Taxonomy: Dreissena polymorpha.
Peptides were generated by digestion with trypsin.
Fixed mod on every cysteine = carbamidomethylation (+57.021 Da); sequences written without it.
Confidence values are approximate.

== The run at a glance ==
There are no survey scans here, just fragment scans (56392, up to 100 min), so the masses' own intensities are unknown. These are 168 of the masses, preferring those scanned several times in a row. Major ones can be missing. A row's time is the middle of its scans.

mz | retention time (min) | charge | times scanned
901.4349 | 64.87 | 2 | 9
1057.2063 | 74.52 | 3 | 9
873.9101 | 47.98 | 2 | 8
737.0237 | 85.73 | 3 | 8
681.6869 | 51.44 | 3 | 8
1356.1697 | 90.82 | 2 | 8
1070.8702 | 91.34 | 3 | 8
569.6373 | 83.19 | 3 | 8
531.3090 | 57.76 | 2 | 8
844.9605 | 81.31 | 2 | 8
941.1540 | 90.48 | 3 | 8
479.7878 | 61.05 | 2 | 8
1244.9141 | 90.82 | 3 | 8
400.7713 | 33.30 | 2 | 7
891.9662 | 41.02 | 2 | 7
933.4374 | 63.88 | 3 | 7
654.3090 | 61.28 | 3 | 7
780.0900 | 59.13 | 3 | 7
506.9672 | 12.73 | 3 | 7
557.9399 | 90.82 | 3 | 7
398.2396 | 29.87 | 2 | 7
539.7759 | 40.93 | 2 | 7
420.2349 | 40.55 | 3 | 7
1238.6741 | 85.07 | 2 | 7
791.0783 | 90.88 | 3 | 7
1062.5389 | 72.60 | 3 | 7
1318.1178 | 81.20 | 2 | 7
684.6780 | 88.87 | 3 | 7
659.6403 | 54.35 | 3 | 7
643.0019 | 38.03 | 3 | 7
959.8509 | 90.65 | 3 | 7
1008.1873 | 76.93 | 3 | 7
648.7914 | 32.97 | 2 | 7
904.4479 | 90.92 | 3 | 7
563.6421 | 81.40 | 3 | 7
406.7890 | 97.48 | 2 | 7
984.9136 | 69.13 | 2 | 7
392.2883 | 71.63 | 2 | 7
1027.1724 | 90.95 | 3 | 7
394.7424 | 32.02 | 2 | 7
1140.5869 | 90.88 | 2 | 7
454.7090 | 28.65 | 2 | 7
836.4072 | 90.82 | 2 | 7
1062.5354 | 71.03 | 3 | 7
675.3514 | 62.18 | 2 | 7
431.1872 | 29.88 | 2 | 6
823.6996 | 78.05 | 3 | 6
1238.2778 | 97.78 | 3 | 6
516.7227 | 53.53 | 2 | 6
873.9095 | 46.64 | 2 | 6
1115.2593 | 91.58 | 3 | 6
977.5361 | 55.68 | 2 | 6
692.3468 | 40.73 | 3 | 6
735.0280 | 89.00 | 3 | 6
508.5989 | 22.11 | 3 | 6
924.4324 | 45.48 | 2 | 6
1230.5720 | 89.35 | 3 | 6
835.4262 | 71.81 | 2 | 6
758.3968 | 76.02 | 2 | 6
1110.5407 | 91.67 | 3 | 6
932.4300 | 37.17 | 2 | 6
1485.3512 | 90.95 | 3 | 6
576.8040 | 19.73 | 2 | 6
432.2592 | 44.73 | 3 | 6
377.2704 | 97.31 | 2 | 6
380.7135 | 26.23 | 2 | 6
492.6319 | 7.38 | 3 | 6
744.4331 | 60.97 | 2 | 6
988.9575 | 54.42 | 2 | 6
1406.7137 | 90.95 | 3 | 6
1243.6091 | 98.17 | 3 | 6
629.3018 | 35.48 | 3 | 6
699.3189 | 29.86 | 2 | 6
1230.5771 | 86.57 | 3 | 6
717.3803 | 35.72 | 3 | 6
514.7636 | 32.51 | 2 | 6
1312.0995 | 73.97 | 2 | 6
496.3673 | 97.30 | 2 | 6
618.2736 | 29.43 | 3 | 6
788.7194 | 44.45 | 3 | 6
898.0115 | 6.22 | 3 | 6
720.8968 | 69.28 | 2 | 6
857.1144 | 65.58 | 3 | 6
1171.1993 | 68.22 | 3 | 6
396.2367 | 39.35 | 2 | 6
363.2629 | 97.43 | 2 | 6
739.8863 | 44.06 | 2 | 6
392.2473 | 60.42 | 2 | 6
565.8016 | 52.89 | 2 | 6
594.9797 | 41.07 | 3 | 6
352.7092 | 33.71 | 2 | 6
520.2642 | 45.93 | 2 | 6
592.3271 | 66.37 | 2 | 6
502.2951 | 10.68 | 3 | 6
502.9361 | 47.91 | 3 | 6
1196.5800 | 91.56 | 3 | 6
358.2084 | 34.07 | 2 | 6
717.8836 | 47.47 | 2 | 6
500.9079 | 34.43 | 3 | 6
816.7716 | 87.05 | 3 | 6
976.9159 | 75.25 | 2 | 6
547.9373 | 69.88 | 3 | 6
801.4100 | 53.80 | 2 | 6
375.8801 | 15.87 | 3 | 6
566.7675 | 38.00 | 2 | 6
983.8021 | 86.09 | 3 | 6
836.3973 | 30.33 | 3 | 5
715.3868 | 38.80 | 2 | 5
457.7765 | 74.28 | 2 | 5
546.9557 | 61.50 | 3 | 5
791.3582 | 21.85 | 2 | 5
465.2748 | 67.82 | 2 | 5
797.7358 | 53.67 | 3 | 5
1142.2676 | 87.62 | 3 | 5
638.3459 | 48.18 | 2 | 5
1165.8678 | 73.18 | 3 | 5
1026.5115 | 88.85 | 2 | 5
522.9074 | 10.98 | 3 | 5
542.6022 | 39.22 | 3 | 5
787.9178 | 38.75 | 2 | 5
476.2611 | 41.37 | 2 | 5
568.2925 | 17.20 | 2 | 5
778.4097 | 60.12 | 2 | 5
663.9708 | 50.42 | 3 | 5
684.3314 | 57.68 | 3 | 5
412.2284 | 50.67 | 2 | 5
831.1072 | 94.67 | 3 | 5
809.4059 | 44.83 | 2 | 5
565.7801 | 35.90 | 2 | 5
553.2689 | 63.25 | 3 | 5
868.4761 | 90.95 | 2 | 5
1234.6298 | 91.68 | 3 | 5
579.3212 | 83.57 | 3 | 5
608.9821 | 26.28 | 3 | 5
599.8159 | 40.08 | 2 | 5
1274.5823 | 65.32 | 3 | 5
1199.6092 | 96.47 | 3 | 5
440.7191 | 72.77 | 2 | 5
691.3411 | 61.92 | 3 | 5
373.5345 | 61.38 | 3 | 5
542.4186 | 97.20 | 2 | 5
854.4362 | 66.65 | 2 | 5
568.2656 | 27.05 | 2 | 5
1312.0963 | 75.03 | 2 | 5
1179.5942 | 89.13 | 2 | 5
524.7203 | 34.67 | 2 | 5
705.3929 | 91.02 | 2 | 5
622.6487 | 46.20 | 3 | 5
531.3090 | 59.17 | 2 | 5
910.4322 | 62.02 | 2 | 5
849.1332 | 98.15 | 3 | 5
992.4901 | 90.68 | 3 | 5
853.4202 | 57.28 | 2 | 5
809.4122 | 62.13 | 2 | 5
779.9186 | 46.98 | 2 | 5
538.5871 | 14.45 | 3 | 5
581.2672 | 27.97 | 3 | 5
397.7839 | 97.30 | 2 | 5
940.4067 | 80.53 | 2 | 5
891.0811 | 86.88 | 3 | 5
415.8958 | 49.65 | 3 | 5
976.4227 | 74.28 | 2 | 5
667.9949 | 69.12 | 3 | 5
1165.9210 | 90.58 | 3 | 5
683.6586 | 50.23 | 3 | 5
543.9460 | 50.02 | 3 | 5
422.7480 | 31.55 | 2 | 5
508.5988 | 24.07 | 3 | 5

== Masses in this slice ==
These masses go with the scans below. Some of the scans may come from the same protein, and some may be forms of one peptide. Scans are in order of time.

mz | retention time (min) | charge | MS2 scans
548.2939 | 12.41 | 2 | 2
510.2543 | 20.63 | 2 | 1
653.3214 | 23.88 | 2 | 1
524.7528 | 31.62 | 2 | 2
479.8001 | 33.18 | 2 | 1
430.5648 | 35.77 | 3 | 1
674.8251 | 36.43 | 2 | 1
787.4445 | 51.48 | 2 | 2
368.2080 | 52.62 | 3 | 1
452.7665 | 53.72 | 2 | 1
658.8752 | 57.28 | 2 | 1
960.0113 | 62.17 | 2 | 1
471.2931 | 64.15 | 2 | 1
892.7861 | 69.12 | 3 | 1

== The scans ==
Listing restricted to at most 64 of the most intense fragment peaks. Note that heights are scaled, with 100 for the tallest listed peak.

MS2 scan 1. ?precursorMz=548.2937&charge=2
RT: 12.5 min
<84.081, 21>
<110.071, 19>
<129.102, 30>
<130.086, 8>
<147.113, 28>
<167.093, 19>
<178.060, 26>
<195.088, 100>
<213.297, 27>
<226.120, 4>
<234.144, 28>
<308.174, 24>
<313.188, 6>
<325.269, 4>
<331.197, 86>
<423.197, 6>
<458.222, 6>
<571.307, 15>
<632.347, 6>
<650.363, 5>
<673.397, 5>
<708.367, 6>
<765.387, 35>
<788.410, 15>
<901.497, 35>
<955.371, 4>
Top candidate: GHLDKVDPSK
How sure: 0.99
Peak assignments: [(147.113, "y1"), (234.144, "y2"), (331.197, "y3"), (788.410, "y7"), (901.497, "y8"), (195.088, "b2"), (308.174, "b3"), (423.197, "b4"), (650.363, "b6"), (765.387, "b7"), (129.102, "y1-H2O"), (130.086, "y1-NH3"), (313.188, "y3-H2O"), (632.347, "b6-H2O"), (167.093, "a2"), (458.222, "int. DKVD"), (84.081, "imm(K-NH3)"), (110.071, "imm(H)")]

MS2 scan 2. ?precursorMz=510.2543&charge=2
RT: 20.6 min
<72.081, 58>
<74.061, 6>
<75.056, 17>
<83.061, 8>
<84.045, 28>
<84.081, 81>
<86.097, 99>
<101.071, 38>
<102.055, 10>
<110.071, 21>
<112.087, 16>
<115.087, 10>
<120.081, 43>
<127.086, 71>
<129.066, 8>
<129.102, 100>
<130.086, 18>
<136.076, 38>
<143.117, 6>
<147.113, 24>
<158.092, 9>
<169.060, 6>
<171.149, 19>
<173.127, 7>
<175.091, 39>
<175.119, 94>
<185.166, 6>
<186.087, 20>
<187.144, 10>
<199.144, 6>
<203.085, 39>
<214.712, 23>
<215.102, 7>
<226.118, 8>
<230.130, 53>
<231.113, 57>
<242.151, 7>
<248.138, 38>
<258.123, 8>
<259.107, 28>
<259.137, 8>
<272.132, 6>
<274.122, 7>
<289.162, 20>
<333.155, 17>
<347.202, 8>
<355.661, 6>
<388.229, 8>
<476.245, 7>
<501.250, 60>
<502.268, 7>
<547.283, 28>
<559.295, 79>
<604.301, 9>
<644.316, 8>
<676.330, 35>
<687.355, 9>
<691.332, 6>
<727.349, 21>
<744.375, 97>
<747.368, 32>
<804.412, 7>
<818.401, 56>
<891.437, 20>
Top candidate: QFGQGNVNR
How sure: 0.99
Peak assignments: [(175.119, "y1"), (289.162, "y2"), (388.229, "y3"), (502.268, "y4"), (559.295, "y5"), (687.355, "y6"), (744.375, "y7"), (891.437, "y8"), (333.155, "b3"), (158.092, "y1-NH3"), (272.132, "y2-NH3"), (727.349, "y7-NH3"), (258.123, "b2-H2O"), (259.107, "b2-NH3"), (101.071, "a1"), (248.138, "a2"), (501.250, "prec-H2O^2"), (72.081, "imm(V)"), (84.045, "imm(Q-NH3)"), (112.087, "imm(R-NH3)"), (120.081, "imm(F)")]
Apparently also in the isolation window: AMAAEAEATR, charge 2, m/z 510.74; its peaks: b2 203.085, b3 274.122, y3 347.202, y4 476.245, y5 547.283, y6 676.330, y8 818.401

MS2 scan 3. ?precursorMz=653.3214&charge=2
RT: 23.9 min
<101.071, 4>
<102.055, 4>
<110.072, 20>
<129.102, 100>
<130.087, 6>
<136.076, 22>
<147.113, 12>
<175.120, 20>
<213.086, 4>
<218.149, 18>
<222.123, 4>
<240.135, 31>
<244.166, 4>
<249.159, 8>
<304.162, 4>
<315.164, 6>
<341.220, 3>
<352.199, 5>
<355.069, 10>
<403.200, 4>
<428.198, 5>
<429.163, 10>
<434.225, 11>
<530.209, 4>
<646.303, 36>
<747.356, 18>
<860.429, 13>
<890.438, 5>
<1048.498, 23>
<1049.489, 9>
Top candidate: EKGMITPDTDAK
How sure: 0.99
Peak assignments: [(147.113, "y1"), (218.149, "y2"), (434.225, "y4"), (646.303, "y6"), (747.356, "y7"), (860.429, "y8"), (1048.498, "y10"), (315.164, "b3"), (129.102, "y1-H2O"), (130.087, "y1-NH3"), (240.135, "b2-H2O"), (428.198, "b4-H2O"), (102.055, "a1"), (213.086, "int. PD"), (403.200, "int. GMIT"), (429.163, "int. PDTD")]

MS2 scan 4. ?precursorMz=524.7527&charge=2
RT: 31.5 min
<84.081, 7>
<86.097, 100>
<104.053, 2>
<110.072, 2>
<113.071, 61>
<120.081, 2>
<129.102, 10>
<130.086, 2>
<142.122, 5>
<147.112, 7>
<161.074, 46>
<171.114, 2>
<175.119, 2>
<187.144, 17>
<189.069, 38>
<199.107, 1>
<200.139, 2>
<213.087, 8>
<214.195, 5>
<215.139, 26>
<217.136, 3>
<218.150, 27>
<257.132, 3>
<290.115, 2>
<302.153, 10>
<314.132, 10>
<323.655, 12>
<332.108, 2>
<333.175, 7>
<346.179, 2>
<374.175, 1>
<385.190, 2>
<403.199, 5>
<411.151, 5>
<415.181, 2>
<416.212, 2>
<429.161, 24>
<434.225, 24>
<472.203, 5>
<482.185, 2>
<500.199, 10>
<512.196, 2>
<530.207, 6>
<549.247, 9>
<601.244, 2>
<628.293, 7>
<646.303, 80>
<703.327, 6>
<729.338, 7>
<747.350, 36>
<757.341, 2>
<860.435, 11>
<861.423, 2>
Compared with scan 3, this peptide measures about 257.14 Da lighter. The peaks in common include scan 3's y1, y2, y4, y6, y7 and y8.
Top candidate: GMITPDTDAK
How sure: 0.99
Peak assignments: [(147.112, "y1"), (218.150, "y2"), (333.175, "y3"), (434.225, "y4"), (549.247, "y5"), (646.303, "y6"), (323.655, "y6^2"), (747.350, "y7"), (374.175, "y7^2"), (860.435, "y8"), (189.069, "b2"), (302.153, "b3"), (403.199, "b4"), (129.102, "y1-H2O"), (130.086, "y1-NH3"), (200.139, "y2-H2O"), (416.212, "y4-H2O"), (628.293, "y6-H2O"), (729.338, "y7-H2O"), (385.190, "b4-H2O"), (161.074, "a2"), (171.114, "int. TP-CO"), (187.144, "int. IT-CO"), (199.107, "int. TP"), (213.087, "int. PD"), (215.139, "int. IT"), (314.132, "int. TPD"), (332.108, "int. DTD"), (346.179, "int. MIT"), (415.181, "int. TPDT"), (429.161, "int. PDTD"), (500.199, "int. PDTDA"), (84.081, "imm(K-NH3)"), (86.097, "imm(L/I)"), (104.053, "imm(M)")]

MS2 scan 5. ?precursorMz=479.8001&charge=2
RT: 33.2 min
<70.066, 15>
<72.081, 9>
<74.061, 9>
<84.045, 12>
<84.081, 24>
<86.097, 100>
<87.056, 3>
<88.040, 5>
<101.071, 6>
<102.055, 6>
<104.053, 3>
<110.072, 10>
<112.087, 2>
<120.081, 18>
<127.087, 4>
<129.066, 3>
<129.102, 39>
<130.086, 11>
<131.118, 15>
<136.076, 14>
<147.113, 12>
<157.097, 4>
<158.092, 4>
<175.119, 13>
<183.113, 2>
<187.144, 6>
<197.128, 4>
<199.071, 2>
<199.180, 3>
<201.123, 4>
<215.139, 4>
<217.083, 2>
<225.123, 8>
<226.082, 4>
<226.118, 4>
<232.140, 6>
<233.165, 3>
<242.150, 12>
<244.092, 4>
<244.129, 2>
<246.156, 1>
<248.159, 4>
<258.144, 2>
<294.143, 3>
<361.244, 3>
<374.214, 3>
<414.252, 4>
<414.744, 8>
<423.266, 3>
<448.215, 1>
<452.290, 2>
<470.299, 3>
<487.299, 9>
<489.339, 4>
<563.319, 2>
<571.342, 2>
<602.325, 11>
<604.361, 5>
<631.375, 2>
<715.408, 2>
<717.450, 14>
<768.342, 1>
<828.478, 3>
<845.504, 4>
Top candidate: LQIDKLTK
How sure: 0.99
Peak assignments: [(147.113, "y1"), (248.159, "y2"), (361.244, "y3"), (489.339, "y4"), (604.361, "y5"), (717.450, "y6"), (845.504, "y7"), (242.150, "b2"), (129.102, "y1-H2O"), (130.086, "y1-NH3"), (828.478, "y7-NH3"), (414.252, "y7-H2O^2"), (414.744, "y7-NH3^2"), (225.123, "b2-NH3"), (470.299, "int. IDKL"), (74.061, "imm(T)"), (84.045, "imm(Q-NH3)"), (84.081, "imm(K-NH3)"), (86.097, "imm(L/I)"), (88.040, "imm(D)"), (101.071, "imm(Q)")]

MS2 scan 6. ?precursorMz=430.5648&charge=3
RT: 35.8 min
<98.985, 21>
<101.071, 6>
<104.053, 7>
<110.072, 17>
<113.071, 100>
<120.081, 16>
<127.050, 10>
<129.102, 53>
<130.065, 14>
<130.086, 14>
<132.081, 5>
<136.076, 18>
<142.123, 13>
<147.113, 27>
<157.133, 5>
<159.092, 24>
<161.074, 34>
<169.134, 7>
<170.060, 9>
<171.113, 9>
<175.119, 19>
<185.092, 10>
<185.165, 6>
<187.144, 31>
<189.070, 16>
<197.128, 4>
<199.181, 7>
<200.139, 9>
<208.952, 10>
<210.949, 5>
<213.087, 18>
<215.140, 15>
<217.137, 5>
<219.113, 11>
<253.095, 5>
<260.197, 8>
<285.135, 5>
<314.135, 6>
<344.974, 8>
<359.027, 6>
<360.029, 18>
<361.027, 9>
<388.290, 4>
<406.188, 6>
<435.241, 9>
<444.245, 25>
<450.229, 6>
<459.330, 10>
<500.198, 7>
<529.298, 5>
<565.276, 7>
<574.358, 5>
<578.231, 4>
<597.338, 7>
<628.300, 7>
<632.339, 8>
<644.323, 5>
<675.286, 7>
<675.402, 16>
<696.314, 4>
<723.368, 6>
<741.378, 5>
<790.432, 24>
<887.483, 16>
Compared with scan 4, this peptide measures about 241.18 Da heavier. Shared peaks include that scan's b2 and y1. Moved by the same mass: that scan's y2 to 459.330 (y4 here), y3 to 574.358 (y5 here), y4 to 675.402 (y6 here), y5 to 790.432 (y7 here), y6 to 887.483 (y8 here).
Top candidate: GMITPDTDAKLK
How sure: 0.99
Peak assignments: [(147.113, "y1"), (260.197, "y2"), (388.290, "y3"), (459.330, "y4"), (574.358, "y5"), (675.402, "y6"), (790.432, "y7"), (887.483, "y8"), (444.245, "y8^2"), (189.070, "b2"), (129.102, "y1-H2O"), (130.086, "y1-NH3"), (435.241, "y8-H2O^2"), (161.074, "a2"), (314.135, "int. TPD"), (500.198, "int. PDTDA"), (104.053, "imm(M)")]

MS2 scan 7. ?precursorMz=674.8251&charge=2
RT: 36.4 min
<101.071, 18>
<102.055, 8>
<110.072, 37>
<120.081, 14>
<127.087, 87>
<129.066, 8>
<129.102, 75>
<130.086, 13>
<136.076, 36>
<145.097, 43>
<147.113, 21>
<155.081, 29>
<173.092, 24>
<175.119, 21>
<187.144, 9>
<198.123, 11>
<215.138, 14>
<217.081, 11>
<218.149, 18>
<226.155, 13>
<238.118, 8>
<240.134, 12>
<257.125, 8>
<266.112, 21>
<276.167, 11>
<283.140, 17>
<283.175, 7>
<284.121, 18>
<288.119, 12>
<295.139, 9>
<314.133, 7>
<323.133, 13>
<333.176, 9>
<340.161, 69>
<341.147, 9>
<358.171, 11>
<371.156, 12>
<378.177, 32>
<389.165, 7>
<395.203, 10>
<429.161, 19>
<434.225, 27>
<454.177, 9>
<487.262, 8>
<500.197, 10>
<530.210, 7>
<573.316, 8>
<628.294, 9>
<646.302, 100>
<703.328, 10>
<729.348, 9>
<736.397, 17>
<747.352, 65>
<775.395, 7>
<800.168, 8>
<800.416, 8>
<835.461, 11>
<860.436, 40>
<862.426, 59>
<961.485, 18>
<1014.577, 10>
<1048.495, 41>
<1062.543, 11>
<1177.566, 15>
Relative to scan 3, this peptide measures about 43.01 Da heavier. The peaks in common include that scan's y1, y2, y4, y6, y7, y8 and y10. Shifted by that mass: that scan's b3 to 358.171.
Top candidate: EK(+43.01)GMITPDTDAK
How sure: 0.90
Peak assignments: [(147.113, "y1"), (218.149, "y2"), (333.176, "y3"), (434.225, "y4"), (646.302, "y6"), (747.352, "y7"), (860.436, "y8"), (1048.495, "y10"), (358.171, "b3"), (129.102, "y1-H2O"), (130.086, "y1-NH3"), (628.294, "y6-H2O"), (729.348, "y7-H2O"), (283.140, "b2-H2O"), (284.121, "b2-NH3"), (340.161, "b3-H2O"), (341.147, "b3-NH3"), (102.055, "a1"), (288.119, "int. TDA"), (314.133, "int. TPD"), (429.161, "int. PDTD"), (500.197, "int. PDTDA")]

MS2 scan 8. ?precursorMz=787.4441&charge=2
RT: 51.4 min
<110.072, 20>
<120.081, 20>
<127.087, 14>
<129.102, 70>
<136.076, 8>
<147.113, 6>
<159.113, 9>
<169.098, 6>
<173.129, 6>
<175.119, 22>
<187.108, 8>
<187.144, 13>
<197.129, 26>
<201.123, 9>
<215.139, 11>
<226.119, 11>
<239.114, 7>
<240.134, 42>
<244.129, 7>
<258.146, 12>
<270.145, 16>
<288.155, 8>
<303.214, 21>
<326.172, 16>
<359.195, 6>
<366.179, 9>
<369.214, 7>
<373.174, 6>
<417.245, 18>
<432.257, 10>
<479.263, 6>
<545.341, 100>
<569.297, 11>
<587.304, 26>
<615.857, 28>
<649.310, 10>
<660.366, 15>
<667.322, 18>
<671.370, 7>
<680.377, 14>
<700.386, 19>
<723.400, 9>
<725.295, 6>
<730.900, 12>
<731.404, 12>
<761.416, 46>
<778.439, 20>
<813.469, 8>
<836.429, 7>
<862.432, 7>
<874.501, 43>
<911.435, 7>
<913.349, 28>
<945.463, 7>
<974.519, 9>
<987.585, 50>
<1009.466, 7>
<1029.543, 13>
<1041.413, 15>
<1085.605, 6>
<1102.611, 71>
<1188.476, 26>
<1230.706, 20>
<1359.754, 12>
Top candidate: LTEKDLLTDIREK
How sure: 0.99
Peak assignments: [(147.113, "y1"), (432.257, "y3"), (545.341, "y4"), (660.366, "y5"), (761.416, "y6"), (874.501, "y7"), (987.585, "y8"), (1102.611, "y9"), (1230.706, "y10"), (615.857, "y10^2"), (1359.754, "y11"), (680.377, "y11^2"), (730.900, "y12^2"), (215.139, "b2"), (587.304, "b5"), (700.386, "b6"), (813.469, "b7"), (1029.543, "b9"), (129.102, "y1-H2O"), (258.146, "y2-H2O"), (671.370, "y11-H2O^2"), (197.129, "b2-H2O"), (326.172, "b3-H2O"), (569.297, "b5-H2O"), (187.144, "a2"), (778.439, "prec-H2O^2"), (244.129, "int. KD"), (359.195, "int. TEK"), (373.174, "int. EKD"), (731.404, "y12^2 isotope")]

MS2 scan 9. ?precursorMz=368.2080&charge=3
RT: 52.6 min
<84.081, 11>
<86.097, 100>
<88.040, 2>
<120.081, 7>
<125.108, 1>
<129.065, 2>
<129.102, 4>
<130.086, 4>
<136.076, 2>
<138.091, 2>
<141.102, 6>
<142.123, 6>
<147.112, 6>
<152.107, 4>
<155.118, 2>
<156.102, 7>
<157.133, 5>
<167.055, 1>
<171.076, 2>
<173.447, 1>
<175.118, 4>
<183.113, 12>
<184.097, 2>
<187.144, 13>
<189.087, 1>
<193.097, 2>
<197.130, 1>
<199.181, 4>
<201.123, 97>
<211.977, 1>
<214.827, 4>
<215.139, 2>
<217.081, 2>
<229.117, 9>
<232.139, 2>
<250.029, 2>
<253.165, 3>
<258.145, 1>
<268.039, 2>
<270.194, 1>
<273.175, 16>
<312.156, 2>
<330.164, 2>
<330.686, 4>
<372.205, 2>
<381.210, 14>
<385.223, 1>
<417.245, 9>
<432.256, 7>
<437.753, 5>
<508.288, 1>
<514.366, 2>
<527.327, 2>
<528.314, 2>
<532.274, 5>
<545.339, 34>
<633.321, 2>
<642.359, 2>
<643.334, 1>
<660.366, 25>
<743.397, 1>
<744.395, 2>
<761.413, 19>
Against scan 8, this peptide measures about 471.27 Da lighter. The peaks in common include scan 8's y1, y3, y4, y5 and y6. Shifted by that mass: scan 8's b6 to 229.117 (b2 here).
Top candidate: DLLTDIREK
How sure: 0.99
Peak assignments: [(147.112, "y1"), (432.256, "y3"), (545.339, "y4"), (273.175, "y4^2"), (660.366, "y5"), (330.686, "y5^2"), (761.413, "y6"), (381.210, "y6^2"), (437.753, "y7^2"), (229.117, "b2"), (129.102, "y1-H2O"), (130.086, "y1-NH3"), (258.145, "y2-H2O"), (527.327, "y4-H2O"), (528.314, "y4-NH3"), (642.359, "y5-H2O"), (643.334, "y5-NH3"), (743.397, "y6-H2O"), (372.205, "y6-H2O^2"), (88.040, "a1"), (201.123, "a2"), (187.144, "int. LT-CO"), (189.087, "int. TD-CO"), (215.139, "int. LT"), (217.081, "int. TD"), (270.194, "int. IR"), (312.156, "int. LTD-H2O"), (330.164, "int. LTD"), (84.081, "imm(K-NH3)"), (86.097, "imm(L/I)")]

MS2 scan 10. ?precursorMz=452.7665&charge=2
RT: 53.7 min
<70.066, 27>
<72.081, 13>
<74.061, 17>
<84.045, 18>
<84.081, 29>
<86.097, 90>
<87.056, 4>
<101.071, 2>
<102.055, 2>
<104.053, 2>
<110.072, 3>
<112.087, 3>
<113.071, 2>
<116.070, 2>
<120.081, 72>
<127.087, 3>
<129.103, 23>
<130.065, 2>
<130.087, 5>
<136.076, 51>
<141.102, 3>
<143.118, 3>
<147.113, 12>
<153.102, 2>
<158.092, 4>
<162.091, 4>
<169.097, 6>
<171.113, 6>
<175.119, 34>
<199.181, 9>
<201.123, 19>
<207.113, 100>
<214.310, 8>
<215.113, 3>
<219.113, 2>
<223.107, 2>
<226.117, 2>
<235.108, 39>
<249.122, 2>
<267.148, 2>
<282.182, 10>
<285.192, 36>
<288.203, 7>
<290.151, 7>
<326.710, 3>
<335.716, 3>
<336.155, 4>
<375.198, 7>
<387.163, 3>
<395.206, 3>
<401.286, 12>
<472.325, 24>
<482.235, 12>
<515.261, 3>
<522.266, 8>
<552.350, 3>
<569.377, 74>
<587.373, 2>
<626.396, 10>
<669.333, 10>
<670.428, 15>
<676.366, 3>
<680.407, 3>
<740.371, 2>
Top candidate: SFTPALIR
How sure: 0.99
Peak assignments: [(175.119, "y1"), (288.203, "y2"), (401.286, "y3"), (472.325, "y4"), (569.377, "y5"), (285.192, "y5^2"), (670.428, "y6"), (335.716, "y6^2"), (235.108, "b2"), (336.155, "b3"), (158.092, "y1-NH3"), (552.350, "y5-NH3"), (326.710, "y6-H2O^2"), (207.113, "a2"), (141.102, "int. PA-CO"), (169.097, "int. PA"), (249.122, "int. FT"), (282.182, "int. PAL"), (70.066, "imm(P)"), (74.061, "imm(T)"), (86.097, "imm(L/I)"), (112.087, "imm(R-NH3)"), (120.081, "imm(F)")]

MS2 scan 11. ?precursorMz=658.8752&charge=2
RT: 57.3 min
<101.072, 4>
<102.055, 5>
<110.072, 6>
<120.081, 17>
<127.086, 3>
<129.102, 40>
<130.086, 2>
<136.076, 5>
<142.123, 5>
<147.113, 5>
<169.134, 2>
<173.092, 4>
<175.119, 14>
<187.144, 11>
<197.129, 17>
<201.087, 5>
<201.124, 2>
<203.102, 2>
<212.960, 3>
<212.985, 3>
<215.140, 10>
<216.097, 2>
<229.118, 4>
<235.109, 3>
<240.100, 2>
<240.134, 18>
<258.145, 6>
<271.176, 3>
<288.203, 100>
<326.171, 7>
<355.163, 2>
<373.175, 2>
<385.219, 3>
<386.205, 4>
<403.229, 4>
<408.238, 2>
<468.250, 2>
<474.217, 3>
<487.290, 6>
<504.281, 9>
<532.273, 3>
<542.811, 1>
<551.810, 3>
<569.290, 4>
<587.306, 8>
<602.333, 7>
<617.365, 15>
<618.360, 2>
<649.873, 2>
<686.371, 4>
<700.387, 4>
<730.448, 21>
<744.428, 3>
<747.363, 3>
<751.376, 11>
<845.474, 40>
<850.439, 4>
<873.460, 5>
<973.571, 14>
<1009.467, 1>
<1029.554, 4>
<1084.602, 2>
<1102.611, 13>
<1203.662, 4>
Compared with scan 8, the neutral mass is about 257.14 Da lighter. The peaks in common include scan 8's b2, b5, b6 and b9. Moved by the same mass: that scan's y3 to 175.119 (y1 here), y4 to 288.203 (y2 here), y5 to 403.229 (y3 here), y6 to 504.281 (y4 here), y7 to 617.365 (y5 here).
Top candidate: LTEKDLLTDIR
How sure: 0.99
Peak assignments: [(175.119, "y1"), (288.203, "y2"), (403.229, "y3"), (504.281, "y4"), (617.365, "y5"), (730.448, "y6"), (845.474, "y7"), (973.571, "y8"), (487.290, "y8^2"), (1102.611, "y9"), (551.810, "y9^2"), (1203.662, "y10"), (602.333, "y10^2"), (215.140, "b2"), (587.306, "b5"), (700.387, "b6"), (1029.554, "b9"), (271.176, "y2-NH3"), (385.219, "y3-H2O"), (386.205, "y3-NH3"), (1084.602, "y9-H2O"), (542.811, "y9-H2O^2"), (197.129, "b2-H2O"), (326.171, "b3-H2O"), (569.290, "b5-H2O"), (187.144, "a2"), (649.873, "prec-H2O^2"), (201.124, "int. DL-CO"), (229.118, "int. DL"), (240.134, "int. EK-H2O"), (258.145, "int. EK"), (355.163, "int. EKD-H2O"), (373.175, "int. EKD"), (102.055, "imm(E)")]

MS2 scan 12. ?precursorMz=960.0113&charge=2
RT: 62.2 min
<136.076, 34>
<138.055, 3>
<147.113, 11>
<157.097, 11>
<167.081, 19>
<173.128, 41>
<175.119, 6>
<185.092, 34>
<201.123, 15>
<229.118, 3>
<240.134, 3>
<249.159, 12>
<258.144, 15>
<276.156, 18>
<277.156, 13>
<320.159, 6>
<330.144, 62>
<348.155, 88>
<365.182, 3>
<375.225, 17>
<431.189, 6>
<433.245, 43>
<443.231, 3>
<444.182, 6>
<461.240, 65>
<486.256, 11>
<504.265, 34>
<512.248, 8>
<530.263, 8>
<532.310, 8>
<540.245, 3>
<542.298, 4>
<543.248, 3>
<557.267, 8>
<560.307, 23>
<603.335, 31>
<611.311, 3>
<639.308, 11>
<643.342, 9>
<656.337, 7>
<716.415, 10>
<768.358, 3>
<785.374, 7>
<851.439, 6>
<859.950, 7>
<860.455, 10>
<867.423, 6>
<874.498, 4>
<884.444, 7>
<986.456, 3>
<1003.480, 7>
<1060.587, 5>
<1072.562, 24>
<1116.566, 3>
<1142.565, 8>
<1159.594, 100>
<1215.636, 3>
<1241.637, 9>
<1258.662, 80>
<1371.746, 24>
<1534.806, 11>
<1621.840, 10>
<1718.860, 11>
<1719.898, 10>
Top candidate: TVPSYIVSNNQIVEVEK
How sure: 0.99
Peak assignments: [(147.113, "y1"), (276.156, "y2"), (375.225, "y3"), (504.265, "y4"), (603.335, "y5"), (716.415, "y6"), (1072.562, "y9"), (1159.594, "y10"), (1258.662, "y11"), (1371.746, "y12"), (1534.806, "y13"), (1621.840, "y14"), (859.950, "y15^2"), (201.123, "b2"), (258.144, "y2-H2O"), (486.256, "y4-H2O"), (1142.565, "y10-NH3"), (1241.637, "y11-NH3"), (851.439, "y15-NH3^2"), (530.263, "b5-H2O"), (643.342, "b6-H2O"), (173.128, "a2"), (157.097, "int. PS-CO"), (167.081, "int. PS-H2O"), (185.092, "int. PS"), (229.118, "int. VE"), (249.159, "int. YI-CO"), (277.156, "int. YI"), (330.144, "int. PSY-H2O"), (348.155, "int. PSY"), (444.182, "int. SNNQ"), (461.240, "int. PSYI"), (560.307, "int. PSYIV"), (136.076, "imm(Y)"), (860.455, "y15^2 isotope")]

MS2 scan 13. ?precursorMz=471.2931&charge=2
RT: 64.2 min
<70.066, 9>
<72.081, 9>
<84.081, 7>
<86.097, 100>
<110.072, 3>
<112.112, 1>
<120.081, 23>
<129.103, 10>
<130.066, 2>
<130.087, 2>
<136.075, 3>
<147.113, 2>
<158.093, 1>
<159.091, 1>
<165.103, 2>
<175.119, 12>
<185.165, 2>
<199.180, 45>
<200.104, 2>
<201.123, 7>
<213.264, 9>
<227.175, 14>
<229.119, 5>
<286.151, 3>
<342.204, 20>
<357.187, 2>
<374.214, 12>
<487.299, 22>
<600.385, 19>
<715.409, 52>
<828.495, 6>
Top candidate: LLDILAQR
How sure: 0.99
Peak assignments: [(175.119, "y1"), (374.214, "y3"), (487.299, "y4"), (600.385, "y5"), (715.409, "y6"), (828.495, "y7"), (227.175, "b2"), (342.204, "b3"), (158.093, "y1-NH3"), (286.151, "y2-NH3"), (357.187, "y3-NH3"), (199.180, "a2"), (200.104, "int. AQ"), (201.123, "int. LD-CO"), (229.119, "int. LD"), (86.097, "imm(L/I)")]

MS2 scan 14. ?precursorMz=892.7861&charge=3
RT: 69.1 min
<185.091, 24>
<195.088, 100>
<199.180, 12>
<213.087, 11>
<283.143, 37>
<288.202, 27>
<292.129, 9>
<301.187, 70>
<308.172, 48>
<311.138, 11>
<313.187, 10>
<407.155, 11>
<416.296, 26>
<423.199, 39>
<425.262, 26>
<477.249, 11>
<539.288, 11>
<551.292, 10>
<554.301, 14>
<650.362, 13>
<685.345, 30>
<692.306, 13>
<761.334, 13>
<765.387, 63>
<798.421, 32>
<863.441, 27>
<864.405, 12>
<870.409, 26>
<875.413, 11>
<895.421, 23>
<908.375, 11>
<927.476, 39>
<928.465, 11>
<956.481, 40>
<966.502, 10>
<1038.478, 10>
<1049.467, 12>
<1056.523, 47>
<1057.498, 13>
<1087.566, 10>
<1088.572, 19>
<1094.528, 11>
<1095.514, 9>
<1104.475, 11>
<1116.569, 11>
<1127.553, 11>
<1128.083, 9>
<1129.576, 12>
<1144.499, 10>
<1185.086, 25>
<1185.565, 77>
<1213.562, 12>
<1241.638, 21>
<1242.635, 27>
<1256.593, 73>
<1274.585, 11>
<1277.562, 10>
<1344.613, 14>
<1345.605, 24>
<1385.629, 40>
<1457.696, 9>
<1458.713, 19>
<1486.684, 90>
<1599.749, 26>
Compared with scan 1, this peptide measures about 1580.76 Da heavier. Recurring here: scan 1's b2, b3, b4, b6 and b7.
Top candidate: GHLDKVDPSKITEAEEELMEHIR
How sure: 0.99
Peak assignments: [(288.202, "y2"), (425.262, "y3"), (554.301, "y4"), (685.345, "y5"), (798.421, "y6"), (927.476, "y7"), (1056.523, "y8"), (1185.565, "y9"), (1256.593, "y10"), (1385.629, "y11"), (1486.684, "y12"), (1599.749, "y13"), (956.481, "y16^2"), (1185.086, "y20^2"), (1241.638, "y21^2"), (195.088, "b2"), (308.172, "b3"), (423.199, "b4"), (551.292, "b5"), (650.362, "b6"), (765.387, "b7"), (539.288, "b10^2"), (185.091, "int. PS"), (213.087, "int. DP"), (313.187, "int. PSK")]

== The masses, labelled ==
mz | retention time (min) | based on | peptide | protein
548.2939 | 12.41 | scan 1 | GHLDKVDPSK | ATP synthase alpha subunit C-terminal domain-containing protein (A0A9D4KHR7)
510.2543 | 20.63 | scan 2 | QFGQGNVNR | t-SNARE coiled-coil homology domain-containing protein (A0A9D4MV06)
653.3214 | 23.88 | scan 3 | EKGMITPDTDAK | ATP synthase alpha subunit C-terminal domain-containing protein (A0A9D4KHR7)
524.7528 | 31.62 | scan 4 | GMITPDTDAK | ATP synthase alpha subunit C-terminal domain-containing protein (A0A9D4KHR7)
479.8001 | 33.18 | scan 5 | LQIDKLTK | t-SNARE coiled-coil homology domain-containing protein (A0A9D4MV06)
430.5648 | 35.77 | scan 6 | GMITPDTDAKLK | ATP synthase alpha subunit C-terminal domain-containing protein (A0A9D4KHR7)
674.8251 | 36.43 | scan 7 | EK(+43.01)GMITPDTDAK | ATP synthase alpha subunit C-terminal domain-containing protein (A0A9D4KHR7)
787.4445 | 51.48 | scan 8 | LTEKDLLTDIREK | ATP synthase alpha subunit C-terminal domain-containing protein (A0A9D4KHR7)
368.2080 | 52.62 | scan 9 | DLLTDIREK | ATP synthase alpha subunit C-terminal domain-containing protein (A0A9D4KHR7)
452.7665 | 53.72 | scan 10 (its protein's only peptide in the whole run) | SFTPALIR | Thioredoxin domain-containing protein (A0A9D4LFH3) (rests on one peptide)
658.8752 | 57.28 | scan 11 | LTEKDLLTDIR | ATP synthase alpha subunit C-terminal domain-containing protein (A0A9D4KHR7)
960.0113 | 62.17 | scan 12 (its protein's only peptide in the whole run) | TVPSYIVSNNQIVEVEK | Uncharacterized protein (A0A9D4RA48) (rests on one peptide)
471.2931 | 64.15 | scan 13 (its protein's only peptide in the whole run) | LLDILAQR | Uncharacterized protein (A0A9D4K0M9) (rests on one peptide)
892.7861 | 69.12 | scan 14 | GHLDKVDPSKITEAEEELMEHIR | ATP synthase alpha subunit C-terminal domain-containing protein (A0A9D4KHR7)

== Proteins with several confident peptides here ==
- Scans 1, 3, 4, 6, 7, 8, 9, 11 and 14: 8 peptides of ATP synthase alpha subunit C-terminal domain-containing protein (DPMN_112918, A0A9D4KHR7). These scans cover residues 16-63 of its 77 residues.
- Scans 2 and 5: 2 peptides of t-SNARE coiled-coil homology domain-containing protein (DPMN_006300, A0A9D4MV06). These scans cover residues 93-101 and 105-112 of its 274 residues.